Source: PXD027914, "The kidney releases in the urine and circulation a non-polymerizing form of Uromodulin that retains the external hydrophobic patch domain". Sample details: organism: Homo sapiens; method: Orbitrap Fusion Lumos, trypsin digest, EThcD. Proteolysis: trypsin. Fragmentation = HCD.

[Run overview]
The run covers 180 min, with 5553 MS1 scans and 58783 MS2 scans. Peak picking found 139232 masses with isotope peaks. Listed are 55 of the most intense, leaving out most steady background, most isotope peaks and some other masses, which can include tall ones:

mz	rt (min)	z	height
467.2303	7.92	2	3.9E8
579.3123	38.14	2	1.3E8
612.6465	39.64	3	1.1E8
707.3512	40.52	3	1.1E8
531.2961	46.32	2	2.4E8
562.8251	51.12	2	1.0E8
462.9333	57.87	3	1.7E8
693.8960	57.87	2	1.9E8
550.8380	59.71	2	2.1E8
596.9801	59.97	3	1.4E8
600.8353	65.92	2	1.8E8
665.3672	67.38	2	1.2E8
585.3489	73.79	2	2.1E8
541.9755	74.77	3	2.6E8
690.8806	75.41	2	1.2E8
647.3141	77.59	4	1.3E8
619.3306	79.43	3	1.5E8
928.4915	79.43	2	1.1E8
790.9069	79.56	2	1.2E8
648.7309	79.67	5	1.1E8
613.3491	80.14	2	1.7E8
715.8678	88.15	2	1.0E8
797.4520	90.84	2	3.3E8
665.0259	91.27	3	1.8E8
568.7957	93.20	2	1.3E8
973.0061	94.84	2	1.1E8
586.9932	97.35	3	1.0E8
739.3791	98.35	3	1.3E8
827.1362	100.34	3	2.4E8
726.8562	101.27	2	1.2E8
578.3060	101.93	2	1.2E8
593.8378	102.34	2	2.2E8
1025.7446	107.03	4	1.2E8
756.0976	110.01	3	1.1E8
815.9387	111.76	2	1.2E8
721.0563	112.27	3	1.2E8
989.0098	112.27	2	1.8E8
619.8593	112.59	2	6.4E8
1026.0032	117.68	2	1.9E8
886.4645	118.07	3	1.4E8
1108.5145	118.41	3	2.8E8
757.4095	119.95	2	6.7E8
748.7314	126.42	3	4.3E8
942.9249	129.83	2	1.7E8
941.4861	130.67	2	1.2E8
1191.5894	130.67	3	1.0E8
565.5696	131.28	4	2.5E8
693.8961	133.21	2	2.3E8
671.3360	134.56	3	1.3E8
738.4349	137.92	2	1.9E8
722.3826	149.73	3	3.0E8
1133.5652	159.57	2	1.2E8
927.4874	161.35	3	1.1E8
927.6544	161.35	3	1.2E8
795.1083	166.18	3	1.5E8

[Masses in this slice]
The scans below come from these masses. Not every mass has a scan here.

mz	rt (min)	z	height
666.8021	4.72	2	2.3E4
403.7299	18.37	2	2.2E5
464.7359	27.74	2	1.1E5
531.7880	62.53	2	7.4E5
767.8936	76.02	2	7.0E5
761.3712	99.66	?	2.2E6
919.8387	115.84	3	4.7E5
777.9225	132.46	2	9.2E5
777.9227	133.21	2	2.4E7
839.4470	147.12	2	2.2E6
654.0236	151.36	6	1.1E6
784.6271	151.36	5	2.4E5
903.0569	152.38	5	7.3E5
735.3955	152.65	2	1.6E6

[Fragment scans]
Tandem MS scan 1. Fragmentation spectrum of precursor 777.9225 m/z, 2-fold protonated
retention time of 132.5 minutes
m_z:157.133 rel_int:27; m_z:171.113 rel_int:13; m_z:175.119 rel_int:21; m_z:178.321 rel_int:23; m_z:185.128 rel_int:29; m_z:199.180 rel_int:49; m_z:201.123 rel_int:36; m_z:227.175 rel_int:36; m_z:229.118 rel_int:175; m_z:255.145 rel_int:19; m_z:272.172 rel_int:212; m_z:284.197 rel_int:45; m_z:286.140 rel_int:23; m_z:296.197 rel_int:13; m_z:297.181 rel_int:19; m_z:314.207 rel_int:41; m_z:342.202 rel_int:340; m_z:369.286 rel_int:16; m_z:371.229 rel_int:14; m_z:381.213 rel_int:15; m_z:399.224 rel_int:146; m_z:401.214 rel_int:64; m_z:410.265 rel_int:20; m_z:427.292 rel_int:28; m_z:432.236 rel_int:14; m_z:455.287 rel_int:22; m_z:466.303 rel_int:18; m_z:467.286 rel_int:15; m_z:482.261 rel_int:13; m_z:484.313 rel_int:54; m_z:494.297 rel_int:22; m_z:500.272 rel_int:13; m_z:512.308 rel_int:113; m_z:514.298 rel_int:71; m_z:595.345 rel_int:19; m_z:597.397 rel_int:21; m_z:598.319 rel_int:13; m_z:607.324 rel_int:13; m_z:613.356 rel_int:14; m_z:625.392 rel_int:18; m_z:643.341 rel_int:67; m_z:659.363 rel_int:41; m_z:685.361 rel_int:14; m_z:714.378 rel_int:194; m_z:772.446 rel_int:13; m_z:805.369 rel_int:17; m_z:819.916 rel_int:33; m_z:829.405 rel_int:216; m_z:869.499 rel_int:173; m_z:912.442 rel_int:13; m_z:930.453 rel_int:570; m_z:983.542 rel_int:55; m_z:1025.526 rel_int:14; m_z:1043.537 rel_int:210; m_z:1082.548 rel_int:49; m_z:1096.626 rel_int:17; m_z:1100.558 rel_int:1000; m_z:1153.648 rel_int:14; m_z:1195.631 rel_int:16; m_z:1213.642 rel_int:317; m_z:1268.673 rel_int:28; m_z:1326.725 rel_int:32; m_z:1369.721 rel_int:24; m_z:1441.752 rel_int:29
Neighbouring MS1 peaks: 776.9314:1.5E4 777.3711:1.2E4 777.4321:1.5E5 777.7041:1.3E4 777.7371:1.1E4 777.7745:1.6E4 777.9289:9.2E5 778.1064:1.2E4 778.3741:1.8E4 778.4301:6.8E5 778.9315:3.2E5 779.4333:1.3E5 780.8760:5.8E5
Annotated peaks: 1100.56 y10, 930.45 y8, 342.20 b3, 1213.64 y11, 829.41 y7, 272.17 y2, 1043.54 y9, 714.38 y6, 229.12 b2, 399.22 internal DILG, 512.31 b5, 514.30 y4, 643.34 y5, 401.21 y3, 484.31 a5, 199.18 internal IL-CO, 1082.55 y10-H2O, 284.20 internal ILG, 314.21 a3, 201.12 a2, 227.18 internal IL, 1326.73 y12, 1441.75 y13, 427.29 a4, 455.29 b4, 494.30 b5-H2O, 597.40 a6, 175.12 y1, 255.15 y2-NH3, 625.39 b6, 1195.63 y11-H2O, 1025.53 y9-H2O, 171.11 internal LG, 598.32 y11-H2O^2, 607.32 y11^2, 912.44 y8-H2O
Sequence: IDILGLTDAEIEPR 0.99

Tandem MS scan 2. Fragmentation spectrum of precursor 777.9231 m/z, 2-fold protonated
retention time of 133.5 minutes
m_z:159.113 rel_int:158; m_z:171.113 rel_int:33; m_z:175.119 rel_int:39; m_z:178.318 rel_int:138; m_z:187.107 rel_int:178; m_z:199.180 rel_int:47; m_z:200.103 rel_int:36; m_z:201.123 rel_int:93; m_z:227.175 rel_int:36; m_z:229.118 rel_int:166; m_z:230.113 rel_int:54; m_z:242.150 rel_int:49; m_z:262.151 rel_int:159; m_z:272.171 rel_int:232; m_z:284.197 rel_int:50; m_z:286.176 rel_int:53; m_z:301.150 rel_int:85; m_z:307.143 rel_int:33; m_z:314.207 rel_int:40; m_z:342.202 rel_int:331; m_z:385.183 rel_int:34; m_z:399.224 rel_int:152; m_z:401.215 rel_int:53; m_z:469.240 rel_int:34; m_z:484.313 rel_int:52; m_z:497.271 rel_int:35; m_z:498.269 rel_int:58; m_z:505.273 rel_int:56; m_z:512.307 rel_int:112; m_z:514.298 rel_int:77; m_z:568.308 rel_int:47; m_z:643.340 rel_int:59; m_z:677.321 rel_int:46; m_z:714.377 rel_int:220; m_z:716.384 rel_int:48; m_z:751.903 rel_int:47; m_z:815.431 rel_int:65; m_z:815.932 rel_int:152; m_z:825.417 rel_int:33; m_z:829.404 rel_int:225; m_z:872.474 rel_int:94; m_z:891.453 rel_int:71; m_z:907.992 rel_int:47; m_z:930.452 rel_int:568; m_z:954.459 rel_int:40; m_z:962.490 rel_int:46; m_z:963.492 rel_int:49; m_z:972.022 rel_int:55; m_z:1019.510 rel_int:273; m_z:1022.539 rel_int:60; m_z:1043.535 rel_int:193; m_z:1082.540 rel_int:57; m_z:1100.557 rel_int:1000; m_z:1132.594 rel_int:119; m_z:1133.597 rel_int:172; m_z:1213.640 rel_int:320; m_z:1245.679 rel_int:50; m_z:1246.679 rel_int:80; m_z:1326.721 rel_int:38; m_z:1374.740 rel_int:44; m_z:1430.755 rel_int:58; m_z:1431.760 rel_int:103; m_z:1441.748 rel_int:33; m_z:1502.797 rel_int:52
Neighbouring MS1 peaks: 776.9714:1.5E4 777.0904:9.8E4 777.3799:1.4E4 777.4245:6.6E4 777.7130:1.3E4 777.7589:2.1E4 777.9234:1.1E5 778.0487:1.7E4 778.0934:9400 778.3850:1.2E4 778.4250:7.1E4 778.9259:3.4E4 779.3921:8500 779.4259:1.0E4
Same precursor as scan 1. Shared peaks include that scan's y6, y7, y8, y9, y10, y11, y12 and y13.
Annotated peaks: 1100.56 y10, 930.45 y8, 342.20 b3, 1213.64 y11, 272.17 y2, 829.40 y7, 714.38 y6, 1043.54 y9, 229.12 b2, 399.22 internal DILG, 512.31 b5, 201.12 a2, 514.30 y4, 643.34 y5, 1082.54 y10-H2O, 401.22 y3, 484.31 a5, 284.20 internal ILG, 199.18 internal IL-CO, 314.21 a3, 175.12 y1, 1326.72 y12, 227.18 internal IL, 497.27 y4-NH3, 1441.75 y13, 171.11 internal LG
Sequence: IDILGLTDAEIEPR 0.99
Likely co-fragmented peptide: SVVTGAAIGAAGGALLGALTGDKDSR/3 at m/z 776.76, with 187.11 b2, 262.15 y2, 286.18 b3, 505.27 y4, 677.32 y6, 891.45 y8, 962.49 y9, 1019.51 y10, 1132.59 y11, 1245.68 y12, 1430.76 y15

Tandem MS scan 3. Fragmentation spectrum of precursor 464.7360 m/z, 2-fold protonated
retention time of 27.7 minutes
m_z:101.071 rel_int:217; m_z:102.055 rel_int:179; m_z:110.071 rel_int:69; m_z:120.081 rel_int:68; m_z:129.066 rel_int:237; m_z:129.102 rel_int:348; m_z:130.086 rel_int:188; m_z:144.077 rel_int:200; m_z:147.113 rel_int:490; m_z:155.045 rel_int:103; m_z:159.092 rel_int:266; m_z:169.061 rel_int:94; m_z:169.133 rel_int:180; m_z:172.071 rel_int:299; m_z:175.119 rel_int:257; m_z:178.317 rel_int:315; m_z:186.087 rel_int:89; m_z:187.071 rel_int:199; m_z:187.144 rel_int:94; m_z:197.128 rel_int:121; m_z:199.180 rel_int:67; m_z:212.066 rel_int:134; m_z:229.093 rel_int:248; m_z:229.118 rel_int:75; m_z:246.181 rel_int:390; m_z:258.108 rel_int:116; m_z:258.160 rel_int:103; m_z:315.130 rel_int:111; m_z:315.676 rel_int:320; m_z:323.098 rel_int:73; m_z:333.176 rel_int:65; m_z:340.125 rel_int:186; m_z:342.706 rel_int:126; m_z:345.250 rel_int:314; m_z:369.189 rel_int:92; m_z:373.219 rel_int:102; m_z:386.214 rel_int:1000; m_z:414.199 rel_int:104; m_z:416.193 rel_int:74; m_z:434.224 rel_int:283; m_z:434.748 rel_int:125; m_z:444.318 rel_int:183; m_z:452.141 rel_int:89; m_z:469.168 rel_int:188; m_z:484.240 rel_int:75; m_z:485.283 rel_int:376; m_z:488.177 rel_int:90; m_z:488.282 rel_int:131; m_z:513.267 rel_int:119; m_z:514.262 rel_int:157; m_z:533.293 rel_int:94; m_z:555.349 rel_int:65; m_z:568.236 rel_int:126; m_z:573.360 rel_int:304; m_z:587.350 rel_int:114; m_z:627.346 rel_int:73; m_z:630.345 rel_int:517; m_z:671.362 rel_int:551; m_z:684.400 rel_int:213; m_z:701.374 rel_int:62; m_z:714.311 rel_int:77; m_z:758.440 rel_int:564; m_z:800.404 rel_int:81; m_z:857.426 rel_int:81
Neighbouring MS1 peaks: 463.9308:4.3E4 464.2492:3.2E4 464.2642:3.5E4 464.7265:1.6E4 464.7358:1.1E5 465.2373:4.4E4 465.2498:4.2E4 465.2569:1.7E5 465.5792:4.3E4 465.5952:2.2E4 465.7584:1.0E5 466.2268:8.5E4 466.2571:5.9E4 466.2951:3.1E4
Annotated peaks: 386.21 y3, 671.36 y5, 485.28 y4, 159.09 imm. W, 175.12 y1, 129.07 b2, 101.07 a2, 102.06 imm. E, 258.11 b3, 369.19 y3-NH3, 800.40 y6, 857.43 y7
Sequence: AGEWVPNR 0.99
Likely co-fragmented peptide: EGLPVTADK/2 at m/z 465.25, with 147.11 y1, 187.07 b2, 333.18 y3, 434.22 y4, 533.29 y5, 630.35 y6

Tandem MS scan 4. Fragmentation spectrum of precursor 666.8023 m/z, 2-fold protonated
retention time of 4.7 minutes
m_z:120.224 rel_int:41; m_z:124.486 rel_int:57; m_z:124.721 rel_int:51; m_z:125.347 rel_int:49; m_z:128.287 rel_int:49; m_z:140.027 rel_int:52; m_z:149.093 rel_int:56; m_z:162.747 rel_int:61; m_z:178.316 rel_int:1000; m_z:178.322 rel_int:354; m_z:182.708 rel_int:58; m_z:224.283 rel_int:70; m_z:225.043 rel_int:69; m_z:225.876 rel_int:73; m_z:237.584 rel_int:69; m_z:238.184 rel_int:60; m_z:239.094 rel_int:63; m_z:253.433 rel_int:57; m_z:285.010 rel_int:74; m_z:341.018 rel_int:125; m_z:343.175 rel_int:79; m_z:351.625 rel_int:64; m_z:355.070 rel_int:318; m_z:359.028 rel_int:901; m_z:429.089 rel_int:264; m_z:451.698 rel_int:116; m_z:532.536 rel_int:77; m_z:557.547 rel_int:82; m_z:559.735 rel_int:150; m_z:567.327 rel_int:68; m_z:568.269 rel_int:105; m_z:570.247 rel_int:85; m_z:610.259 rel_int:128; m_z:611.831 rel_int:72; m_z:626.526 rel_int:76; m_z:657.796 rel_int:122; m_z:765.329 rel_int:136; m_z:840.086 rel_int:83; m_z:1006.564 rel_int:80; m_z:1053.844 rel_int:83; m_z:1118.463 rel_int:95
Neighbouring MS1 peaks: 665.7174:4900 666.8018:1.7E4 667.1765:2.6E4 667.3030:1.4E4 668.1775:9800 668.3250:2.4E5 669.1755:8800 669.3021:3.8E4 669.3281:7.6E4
Annotated peaks: 559.74 y9^2, 765.33 y6, 610.26 y10^2, 657.80 prec-H2O^2, 451.70 y7^2, 568.27 b5, 1118.46 y9
Sequence: LTTDHSQC(cam)TNR 0.80

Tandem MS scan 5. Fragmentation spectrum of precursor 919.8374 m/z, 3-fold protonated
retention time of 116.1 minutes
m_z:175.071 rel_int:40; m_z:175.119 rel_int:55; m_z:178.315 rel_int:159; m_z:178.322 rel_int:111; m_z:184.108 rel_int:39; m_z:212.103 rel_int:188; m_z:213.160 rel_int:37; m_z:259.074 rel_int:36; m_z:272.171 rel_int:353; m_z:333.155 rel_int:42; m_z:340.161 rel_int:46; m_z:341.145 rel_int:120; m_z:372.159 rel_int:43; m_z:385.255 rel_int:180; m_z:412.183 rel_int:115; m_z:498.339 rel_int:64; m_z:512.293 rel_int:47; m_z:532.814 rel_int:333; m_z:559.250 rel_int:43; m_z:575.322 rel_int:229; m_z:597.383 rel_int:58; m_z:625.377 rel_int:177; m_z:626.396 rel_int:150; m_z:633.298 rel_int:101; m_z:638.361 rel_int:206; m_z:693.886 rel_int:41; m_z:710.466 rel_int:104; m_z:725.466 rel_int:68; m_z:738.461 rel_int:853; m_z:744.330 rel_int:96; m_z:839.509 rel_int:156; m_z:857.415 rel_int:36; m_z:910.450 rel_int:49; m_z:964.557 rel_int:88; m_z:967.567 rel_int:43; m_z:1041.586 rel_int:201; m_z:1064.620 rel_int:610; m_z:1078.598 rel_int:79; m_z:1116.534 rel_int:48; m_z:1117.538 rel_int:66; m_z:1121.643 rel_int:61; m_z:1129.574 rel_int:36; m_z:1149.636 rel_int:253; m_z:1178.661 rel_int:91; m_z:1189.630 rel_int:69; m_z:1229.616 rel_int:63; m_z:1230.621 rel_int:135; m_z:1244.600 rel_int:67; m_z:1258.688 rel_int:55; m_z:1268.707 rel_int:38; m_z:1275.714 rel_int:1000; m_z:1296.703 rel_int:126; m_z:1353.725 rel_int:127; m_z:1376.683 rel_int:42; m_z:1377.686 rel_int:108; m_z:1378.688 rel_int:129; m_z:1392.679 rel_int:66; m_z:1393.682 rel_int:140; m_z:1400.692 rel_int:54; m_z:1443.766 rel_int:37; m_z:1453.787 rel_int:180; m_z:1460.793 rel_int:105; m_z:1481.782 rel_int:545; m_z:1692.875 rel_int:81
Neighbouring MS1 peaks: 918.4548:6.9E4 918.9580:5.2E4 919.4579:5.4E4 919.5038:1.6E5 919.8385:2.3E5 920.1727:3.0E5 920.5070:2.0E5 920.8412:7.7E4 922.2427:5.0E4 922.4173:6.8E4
Annotated peaks: 1275.71 y11, 738.46 b6, 1064.62 y9, 1481.78 b13, 272.17 y2, 532.81 y9^2, 1149.64 b10, 575.32 b10^2, 638.36 y11^2, 212.10 internal PN, 385.26 y3, 1453.79 a13, 625.38 b5, 839.51 y7, 626.40 y5, 1353.73 b12, 1296.70 b11, 341.15 internal PEN, 412.18 internal PENA, 1460.79 y13, 710.47 a6, 1178.66 y10, 964.56 b8, 1692.88 b15, 1078.60 b9, 725.47 y6, 498.34 y4, 1121.64 a10, 597.38 a5, 175.12 y1, 1258.69 y11-NH3, 512.29 b4, 340.16 internal QPN, 559.25 internal PENAF, 967.57 y8, 333.16 internal NAF, 184.11 b3-NH3^2, 1268.71 a11, 1443.77 y13-NH3
Sequence: RNLQILPENAFGQPNPQNVQIIPR isolated at M+1 0.99

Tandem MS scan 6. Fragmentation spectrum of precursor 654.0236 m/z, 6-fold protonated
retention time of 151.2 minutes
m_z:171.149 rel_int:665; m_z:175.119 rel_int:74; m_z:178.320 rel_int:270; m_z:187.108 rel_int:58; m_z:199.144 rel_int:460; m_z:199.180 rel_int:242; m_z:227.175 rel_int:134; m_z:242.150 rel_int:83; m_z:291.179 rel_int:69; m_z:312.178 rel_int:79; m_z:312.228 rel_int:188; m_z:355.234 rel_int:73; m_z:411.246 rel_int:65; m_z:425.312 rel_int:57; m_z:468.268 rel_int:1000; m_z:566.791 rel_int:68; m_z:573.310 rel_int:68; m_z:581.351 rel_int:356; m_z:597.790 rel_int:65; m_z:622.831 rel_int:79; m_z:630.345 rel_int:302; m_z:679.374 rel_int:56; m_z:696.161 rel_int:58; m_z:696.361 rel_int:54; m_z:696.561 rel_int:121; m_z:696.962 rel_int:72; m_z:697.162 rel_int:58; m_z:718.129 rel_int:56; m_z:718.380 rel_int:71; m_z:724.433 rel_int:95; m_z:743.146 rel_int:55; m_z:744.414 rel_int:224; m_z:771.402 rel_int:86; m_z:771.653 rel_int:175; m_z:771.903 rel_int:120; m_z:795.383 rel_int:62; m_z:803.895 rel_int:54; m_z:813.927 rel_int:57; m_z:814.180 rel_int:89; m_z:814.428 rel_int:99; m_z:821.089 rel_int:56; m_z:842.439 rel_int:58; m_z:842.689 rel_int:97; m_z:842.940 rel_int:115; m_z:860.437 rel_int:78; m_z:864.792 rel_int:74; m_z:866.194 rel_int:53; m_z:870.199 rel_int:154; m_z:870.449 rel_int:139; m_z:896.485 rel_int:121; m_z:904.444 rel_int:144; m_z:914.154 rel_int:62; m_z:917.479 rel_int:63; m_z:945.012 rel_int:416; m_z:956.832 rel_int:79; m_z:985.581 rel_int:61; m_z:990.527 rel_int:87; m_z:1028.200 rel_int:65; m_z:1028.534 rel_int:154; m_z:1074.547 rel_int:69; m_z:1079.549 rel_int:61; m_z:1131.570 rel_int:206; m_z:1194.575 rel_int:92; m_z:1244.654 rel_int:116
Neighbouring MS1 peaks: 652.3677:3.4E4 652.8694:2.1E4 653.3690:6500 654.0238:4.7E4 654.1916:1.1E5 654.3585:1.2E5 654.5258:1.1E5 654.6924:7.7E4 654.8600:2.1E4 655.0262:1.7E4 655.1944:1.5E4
Annotated peaks: 468.27 y4, 171.15 a2, 199.14 b2, 945.01 y17^2, 581.35 y5, 630.35 y17^3, 199.18 internal LL-CO, 744.41 y6, 1131.57 y10, 312.23 b3, 1028.53 y27^3 13C, 904.44 y7, 227.18 internal LL, 896.49 y16^2, 1244.65 y11, 724.43 b7, 242.15 internal LQ, 622.83 y11^2, 312.18 y2, 956.83 y25^3, 175.12 y1, 355.23 internal LLQ, 291.18 y5^2, 1074.55 y9, 1028.20 y27^3, 411.25 y3, 425.31 b4, 679.37 y12^2
Sequence: VVLLQNGLDVEDSLREHLPPSLHLLGGLC(cam)YIGVHR 0.99

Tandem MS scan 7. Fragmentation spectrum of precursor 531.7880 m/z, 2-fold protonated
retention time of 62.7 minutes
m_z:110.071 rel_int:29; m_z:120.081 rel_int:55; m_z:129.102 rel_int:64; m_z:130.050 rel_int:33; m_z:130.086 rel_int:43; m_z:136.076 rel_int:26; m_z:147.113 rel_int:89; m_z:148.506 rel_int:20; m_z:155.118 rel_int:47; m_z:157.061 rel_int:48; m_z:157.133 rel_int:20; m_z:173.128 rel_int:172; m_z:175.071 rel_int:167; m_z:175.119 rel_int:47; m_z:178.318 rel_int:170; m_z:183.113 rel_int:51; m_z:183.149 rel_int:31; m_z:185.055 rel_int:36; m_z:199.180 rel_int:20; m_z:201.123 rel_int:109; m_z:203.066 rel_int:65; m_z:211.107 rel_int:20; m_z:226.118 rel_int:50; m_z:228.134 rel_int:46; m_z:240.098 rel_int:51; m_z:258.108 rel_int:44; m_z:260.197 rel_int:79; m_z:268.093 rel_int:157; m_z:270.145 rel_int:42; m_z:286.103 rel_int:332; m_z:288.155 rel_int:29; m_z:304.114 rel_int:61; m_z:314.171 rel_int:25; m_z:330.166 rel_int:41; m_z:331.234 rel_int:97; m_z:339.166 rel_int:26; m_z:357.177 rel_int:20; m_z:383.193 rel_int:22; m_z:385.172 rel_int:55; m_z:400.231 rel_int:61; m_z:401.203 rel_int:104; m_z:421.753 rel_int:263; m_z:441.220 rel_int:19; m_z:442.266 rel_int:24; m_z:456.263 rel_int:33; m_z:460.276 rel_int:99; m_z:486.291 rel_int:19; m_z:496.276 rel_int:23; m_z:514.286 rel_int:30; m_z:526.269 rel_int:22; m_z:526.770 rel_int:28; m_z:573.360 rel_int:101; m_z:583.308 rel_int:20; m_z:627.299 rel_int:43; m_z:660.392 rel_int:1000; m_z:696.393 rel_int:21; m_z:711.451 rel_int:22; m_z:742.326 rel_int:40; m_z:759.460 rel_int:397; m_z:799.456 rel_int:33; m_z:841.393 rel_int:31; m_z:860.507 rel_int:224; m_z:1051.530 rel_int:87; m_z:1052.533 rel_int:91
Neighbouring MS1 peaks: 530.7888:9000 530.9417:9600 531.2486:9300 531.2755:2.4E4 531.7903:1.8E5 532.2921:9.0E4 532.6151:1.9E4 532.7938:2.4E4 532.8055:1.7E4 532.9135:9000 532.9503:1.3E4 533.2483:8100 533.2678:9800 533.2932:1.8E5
Annotated peaks: 660.39 y6, 759.46 y7, 286.10 b3-H2O, 421.75 y8-H2O^2, 860.51 y8, 173.13 internal TV-CO, 175.07 a2, 201.12 internal TV, 401.20 internal SLEA, 573.36 y5, 460.28 y4, 331.23 y3, 147.11 y1, 260.20 y2, 203.07 b2, 129.10 y1-H2O, 304.11 b3, 385.17 b4-H2O, 183.11 internal TV-H2O, 130.09 y1-NH3, 270.15 internal STV-H2O, 330.17 internal SLE, 185.06 b2-H2O, 288.16 internal STV, 314.17 internal LEA, 442.27 y4-H2O
Sequence: DSTVSLEALK 0.99

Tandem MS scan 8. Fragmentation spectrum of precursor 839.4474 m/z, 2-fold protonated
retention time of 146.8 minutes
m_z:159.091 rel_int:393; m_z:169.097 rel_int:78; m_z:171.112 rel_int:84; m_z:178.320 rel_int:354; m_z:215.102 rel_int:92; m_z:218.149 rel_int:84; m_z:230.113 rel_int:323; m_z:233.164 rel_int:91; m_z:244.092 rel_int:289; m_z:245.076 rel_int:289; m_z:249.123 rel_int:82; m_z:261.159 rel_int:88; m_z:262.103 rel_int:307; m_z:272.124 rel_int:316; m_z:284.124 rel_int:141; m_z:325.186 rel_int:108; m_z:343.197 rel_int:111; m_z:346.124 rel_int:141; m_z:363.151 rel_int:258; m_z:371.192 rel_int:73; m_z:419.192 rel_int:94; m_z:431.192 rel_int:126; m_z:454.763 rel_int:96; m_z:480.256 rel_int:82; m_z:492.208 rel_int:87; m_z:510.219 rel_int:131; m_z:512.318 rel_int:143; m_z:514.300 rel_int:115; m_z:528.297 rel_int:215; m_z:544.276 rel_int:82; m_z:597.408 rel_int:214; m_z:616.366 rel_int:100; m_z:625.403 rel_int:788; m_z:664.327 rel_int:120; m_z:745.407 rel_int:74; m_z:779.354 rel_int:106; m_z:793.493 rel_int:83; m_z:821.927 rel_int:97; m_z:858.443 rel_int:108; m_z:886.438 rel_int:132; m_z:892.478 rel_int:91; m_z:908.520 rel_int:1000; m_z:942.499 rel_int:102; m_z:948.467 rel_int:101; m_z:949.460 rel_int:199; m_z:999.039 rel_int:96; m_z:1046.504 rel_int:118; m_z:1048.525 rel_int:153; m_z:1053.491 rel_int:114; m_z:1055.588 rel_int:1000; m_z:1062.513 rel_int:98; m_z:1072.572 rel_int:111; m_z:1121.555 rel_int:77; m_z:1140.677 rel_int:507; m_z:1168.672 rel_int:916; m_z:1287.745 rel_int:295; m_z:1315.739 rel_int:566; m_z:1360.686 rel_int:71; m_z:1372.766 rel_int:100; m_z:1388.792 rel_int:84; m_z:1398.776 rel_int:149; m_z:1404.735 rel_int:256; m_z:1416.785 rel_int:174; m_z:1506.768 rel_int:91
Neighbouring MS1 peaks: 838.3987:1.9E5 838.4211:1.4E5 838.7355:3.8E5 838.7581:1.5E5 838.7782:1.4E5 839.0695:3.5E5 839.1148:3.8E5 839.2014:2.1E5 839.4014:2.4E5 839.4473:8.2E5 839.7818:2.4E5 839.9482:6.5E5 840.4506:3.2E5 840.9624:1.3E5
Annotated peaks: 908.52 b8, 1055.59 b9, 1168.67 b10, 625.40 b5, 1315.74 b11, 1140.68 a10, 230.11 internal TQ, 262.10 y2, 1287.75 a11, 245.08 y2-NH3, 244.09 y2-H2O, 363.15 y3, 528.30 b9^2, 597.41 a5, 1416.79 b12, 1398.78 b12-H2O, 512.32 b4, 346.12 y3-NH3, 284.12 internal PAD, 510.22 y4, 431.19 internal PADF, 1053.49 y9, 454.76 b8^2, 233.16 internal FI-CO, 261.16 internal FI, 492.21 y4-H2O, 1388.79 a12, 793.49 b7, 249.12 internal FT, 544.28 internal PADFI, 169.10 internal PA
Sequence: LRELLPADFIFTQD 0.99

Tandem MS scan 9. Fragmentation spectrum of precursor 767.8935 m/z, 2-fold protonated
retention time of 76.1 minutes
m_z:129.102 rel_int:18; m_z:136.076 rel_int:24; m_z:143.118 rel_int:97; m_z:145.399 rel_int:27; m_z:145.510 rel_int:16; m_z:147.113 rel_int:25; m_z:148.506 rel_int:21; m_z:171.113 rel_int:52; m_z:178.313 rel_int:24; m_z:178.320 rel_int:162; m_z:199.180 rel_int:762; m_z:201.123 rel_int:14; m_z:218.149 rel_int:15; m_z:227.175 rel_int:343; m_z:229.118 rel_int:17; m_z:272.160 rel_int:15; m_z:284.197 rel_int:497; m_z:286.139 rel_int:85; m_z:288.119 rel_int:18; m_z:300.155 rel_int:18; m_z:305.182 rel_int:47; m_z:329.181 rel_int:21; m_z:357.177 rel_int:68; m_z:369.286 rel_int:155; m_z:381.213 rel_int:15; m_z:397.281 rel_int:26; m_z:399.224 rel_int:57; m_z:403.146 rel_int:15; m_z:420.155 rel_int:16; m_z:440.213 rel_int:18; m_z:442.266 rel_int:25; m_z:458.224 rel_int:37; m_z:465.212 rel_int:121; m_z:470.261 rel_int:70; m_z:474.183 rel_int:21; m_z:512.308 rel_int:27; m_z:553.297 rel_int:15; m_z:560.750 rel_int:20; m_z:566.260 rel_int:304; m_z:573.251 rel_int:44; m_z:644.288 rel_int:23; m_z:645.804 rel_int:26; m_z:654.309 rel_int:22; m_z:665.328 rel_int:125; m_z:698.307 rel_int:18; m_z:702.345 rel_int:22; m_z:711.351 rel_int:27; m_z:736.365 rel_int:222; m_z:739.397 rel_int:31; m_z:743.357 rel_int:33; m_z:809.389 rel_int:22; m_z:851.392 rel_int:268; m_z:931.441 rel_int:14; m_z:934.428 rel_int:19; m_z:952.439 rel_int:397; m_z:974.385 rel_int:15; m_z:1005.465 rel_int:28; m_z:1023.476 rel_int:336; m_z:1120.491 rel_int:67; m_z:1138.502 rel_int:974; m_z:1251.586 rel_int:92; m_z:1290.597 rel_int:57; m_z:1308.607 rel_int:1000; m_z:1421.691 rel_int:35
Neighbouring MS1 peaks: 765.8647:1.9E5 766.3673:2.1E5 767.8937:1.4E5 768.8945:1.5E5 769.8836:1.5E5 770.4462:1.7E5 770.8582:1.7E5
Annotated peaks: 1308.61 y13, 1138.50 y11, 199.18 a2, 284.20 b3, 952.44 y9, 227.18 b2, 1023.48 y10, 566.26 y5, 851.39 y8, 736.37 y7, 369.29 a4, 665.33 y6, 465.21 y4, 143.12 internal IG-CO, 1251.59 y12, 286.14 internal GID, 357.18 internal GIDA, 1120.49 y11-H2O, 1290.60 y13-H2O, 399.22 internal IGID, 171.11 internal IG, 305.18 y3, 1421.69 y14, 1005.47 y10-H2O, 711.35 y14^2, 512.31 b5, 645.80 y13-H2O^2, 397.28 b4, 147.11 y1, 702.35 y14-H2O^2, 560.75 y11-H2O^2, 934.43 y9-H2O, 288.12 internal DAT, 129.10 y1-H2O, 300.16 internal IDA, 229.12 internal ID, 420.16 internal TC(cam)SA, 403.15 internal DATD, 272.16 internal AVT, 218.15 y2, 201.12 y2-NH3
Sequence: IIGIDATDAVTC(cam)SAK 0.99

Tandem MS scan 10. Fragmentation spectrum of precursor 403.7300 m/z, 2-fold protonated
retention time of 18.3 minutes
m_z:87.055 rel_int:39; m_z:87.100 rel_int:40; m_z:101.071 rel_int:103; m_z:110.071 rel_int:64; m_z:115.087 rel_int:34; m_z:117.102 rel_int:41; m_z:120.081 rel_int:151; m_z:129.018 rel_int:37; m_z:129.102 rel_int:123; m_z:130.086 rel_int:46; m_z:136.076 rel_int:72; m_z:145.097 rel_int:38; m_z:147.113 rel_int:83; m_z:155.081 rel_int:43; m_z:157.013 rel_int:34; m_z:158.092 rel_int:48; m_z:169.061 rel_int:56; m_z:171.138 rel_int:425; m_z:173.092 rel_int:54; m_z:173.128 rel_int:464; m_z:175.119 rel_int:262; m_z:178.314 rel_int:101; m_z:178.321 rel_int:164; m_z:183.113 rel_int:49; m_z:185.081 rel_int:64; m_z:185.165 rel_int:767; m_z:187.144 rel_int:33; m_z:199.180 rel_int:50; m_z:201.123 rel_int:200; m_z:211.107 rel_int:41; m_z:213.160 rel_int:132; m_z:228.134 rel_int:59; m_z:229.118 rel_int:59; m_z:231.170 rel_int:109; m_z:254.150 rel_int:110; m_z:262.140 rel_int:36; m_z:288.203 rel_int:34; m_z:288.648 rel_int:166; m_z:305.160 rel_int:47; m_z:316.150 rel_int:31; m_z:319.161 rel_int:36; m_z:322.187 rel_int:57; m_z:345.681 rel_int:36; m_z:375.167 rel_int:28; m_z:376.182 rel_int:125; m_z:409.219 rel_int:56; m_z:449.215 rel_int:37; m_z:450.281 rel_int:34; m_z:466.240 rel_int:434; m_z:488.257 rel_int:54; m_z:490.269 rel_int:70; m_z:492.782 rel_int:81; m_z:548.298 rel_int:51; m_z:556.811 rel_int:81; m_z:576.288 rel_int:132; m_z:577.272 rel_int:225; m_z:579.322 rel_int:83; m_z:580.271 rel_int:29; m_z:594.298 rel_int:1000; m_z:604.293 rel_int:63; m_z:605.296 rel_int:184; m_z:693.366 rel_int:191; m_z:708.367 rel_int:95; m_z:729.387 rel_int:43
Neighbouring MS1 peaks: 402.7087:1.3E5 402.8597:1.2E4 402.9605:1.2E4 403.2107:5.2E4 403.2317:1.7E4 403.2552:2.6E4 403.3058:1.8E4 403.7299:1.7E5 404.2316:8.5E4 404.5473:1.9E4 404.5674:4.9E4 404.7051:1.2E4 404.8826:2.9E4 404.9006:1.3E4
Annotated peaks: 594.30 y5, 185.17 a2, 466.24 y4, 175.12 y1, 577.27 y5-NH3, 693.37 y6, 288.65 y5-H2O^2, 120.08 imm. F, 213.16 b2, 576.29 y5-H2O, 101.07 imm. Q, 228.13 internal VQ, 322.19 y2, 409.22 y3, 158.09 y1-NH3, 305.16 y2-NH3, 449.22 y4-NH3
Sequence: LVQGSFR 0.99
Likely co-fragmented peptide: SLDIGGDK/2 at m/z 402.71, with 147.11 y1, 201.12 b2, 262.14 y2, 316.15 b3, 319.16 y3, 376.18 y4, 604.29 y6

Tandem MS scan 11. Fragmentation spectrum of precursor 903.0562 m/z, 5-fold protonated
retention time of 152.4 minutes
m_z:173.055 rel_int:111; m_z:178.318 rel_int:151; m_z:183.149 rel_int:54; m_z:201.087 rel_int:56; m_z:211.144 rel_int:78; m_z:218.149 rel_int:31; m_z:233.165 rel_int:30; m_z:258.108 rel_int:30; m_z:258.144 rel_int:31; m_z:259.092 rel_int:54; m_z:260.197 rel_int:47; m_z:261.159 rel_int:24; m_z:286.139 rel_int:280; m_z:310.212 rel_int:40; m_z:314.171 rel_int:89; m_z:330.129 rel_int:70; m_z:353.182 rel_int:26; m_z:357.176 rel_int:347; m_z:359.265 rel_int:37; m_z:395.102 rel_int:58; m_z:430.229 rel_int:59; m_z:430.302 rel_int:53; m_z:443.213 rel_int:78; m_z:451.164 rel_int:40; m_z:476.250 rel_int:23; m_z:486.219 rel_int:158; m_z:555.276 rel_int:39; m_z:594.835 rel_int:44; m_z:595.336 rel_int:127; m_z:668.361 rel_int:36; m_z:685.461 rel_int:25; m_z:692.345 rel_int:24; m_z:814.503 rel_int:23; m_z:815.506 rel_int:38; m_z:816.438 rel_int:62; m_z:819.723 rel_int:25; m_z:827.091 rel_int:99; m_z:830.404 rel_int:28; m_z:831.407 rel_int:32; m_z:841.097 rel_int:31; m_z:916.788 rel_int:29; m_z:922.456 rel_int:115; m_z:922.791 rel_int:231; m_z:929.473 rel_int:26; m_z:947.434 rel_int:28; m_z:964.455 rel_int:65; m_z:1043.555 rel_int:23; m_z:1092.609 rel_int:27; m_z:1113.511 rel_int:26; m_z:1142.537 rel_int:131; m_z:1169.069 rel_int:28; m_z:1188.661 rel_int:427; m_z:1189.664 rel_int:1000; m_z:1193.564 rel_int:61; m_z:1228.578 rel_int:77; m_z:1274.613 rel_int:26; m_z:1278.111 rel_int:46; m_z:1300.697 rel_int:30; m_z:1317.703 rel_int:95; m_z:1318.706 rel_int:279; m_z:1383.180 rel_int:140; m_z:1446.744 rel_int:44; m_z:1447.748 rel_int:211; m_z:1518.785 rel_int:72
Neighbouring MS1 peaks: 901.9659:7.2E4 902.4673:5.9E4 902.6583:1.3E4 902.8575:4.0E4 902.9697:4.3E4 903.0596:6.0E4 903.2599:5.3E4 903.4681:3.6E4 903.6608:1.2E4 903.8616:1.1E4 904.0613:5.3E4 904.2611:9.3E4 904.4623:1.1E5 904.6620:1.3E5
Annotated peaks: 922.79 y23^3 13C, 1383.18 y23^2, 1142.54 y18^2, 922.46 y23^3, 1228.58 y20^2, 430.23 y4, 1278.11 y21^2, 218.15 y2, 233.17 a2, 1113.51 y9, 261.16 b2, 476.25 b4
Sequence: FINTM(ox)TQQPTVEQLVPLVATPDQELKHHWDYLYEPDAK 0.60

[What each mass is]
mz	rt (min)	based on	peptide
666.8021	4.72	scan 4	LTTDHSQC(cam)TNR (uncertain)
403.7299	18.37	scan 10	LVQGSFR
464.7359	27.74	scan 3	AGEWVPNR
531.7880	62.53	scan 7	DSTVSLEALK
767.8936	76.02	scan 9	IIGIDATDAVTC(cam)SAK
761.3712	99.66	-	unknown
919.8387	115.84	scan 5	RNLQILPENAFGQPNPQNVQIIPR isolated at M+1
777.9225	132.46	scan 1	IDILGLTDAEIEPR
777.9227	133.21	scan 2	IDILGLTDAEIEPR
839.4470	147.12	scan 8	LRELLPADFIFTQD
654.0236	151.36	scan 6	VVLLQNGLDVEDSLREHLPPSLHLLGGLC(cam)YIGVHR
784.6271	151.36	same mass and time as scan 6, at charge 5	VVLLQNGLDVEDSLREHLPPSLHLLGGLC(cam)YIGVHR
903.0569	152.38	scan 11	FINTM(ox)TQQPTVEQLVPLVATPDQELKHHWDYLYEPDAK (uncertain)
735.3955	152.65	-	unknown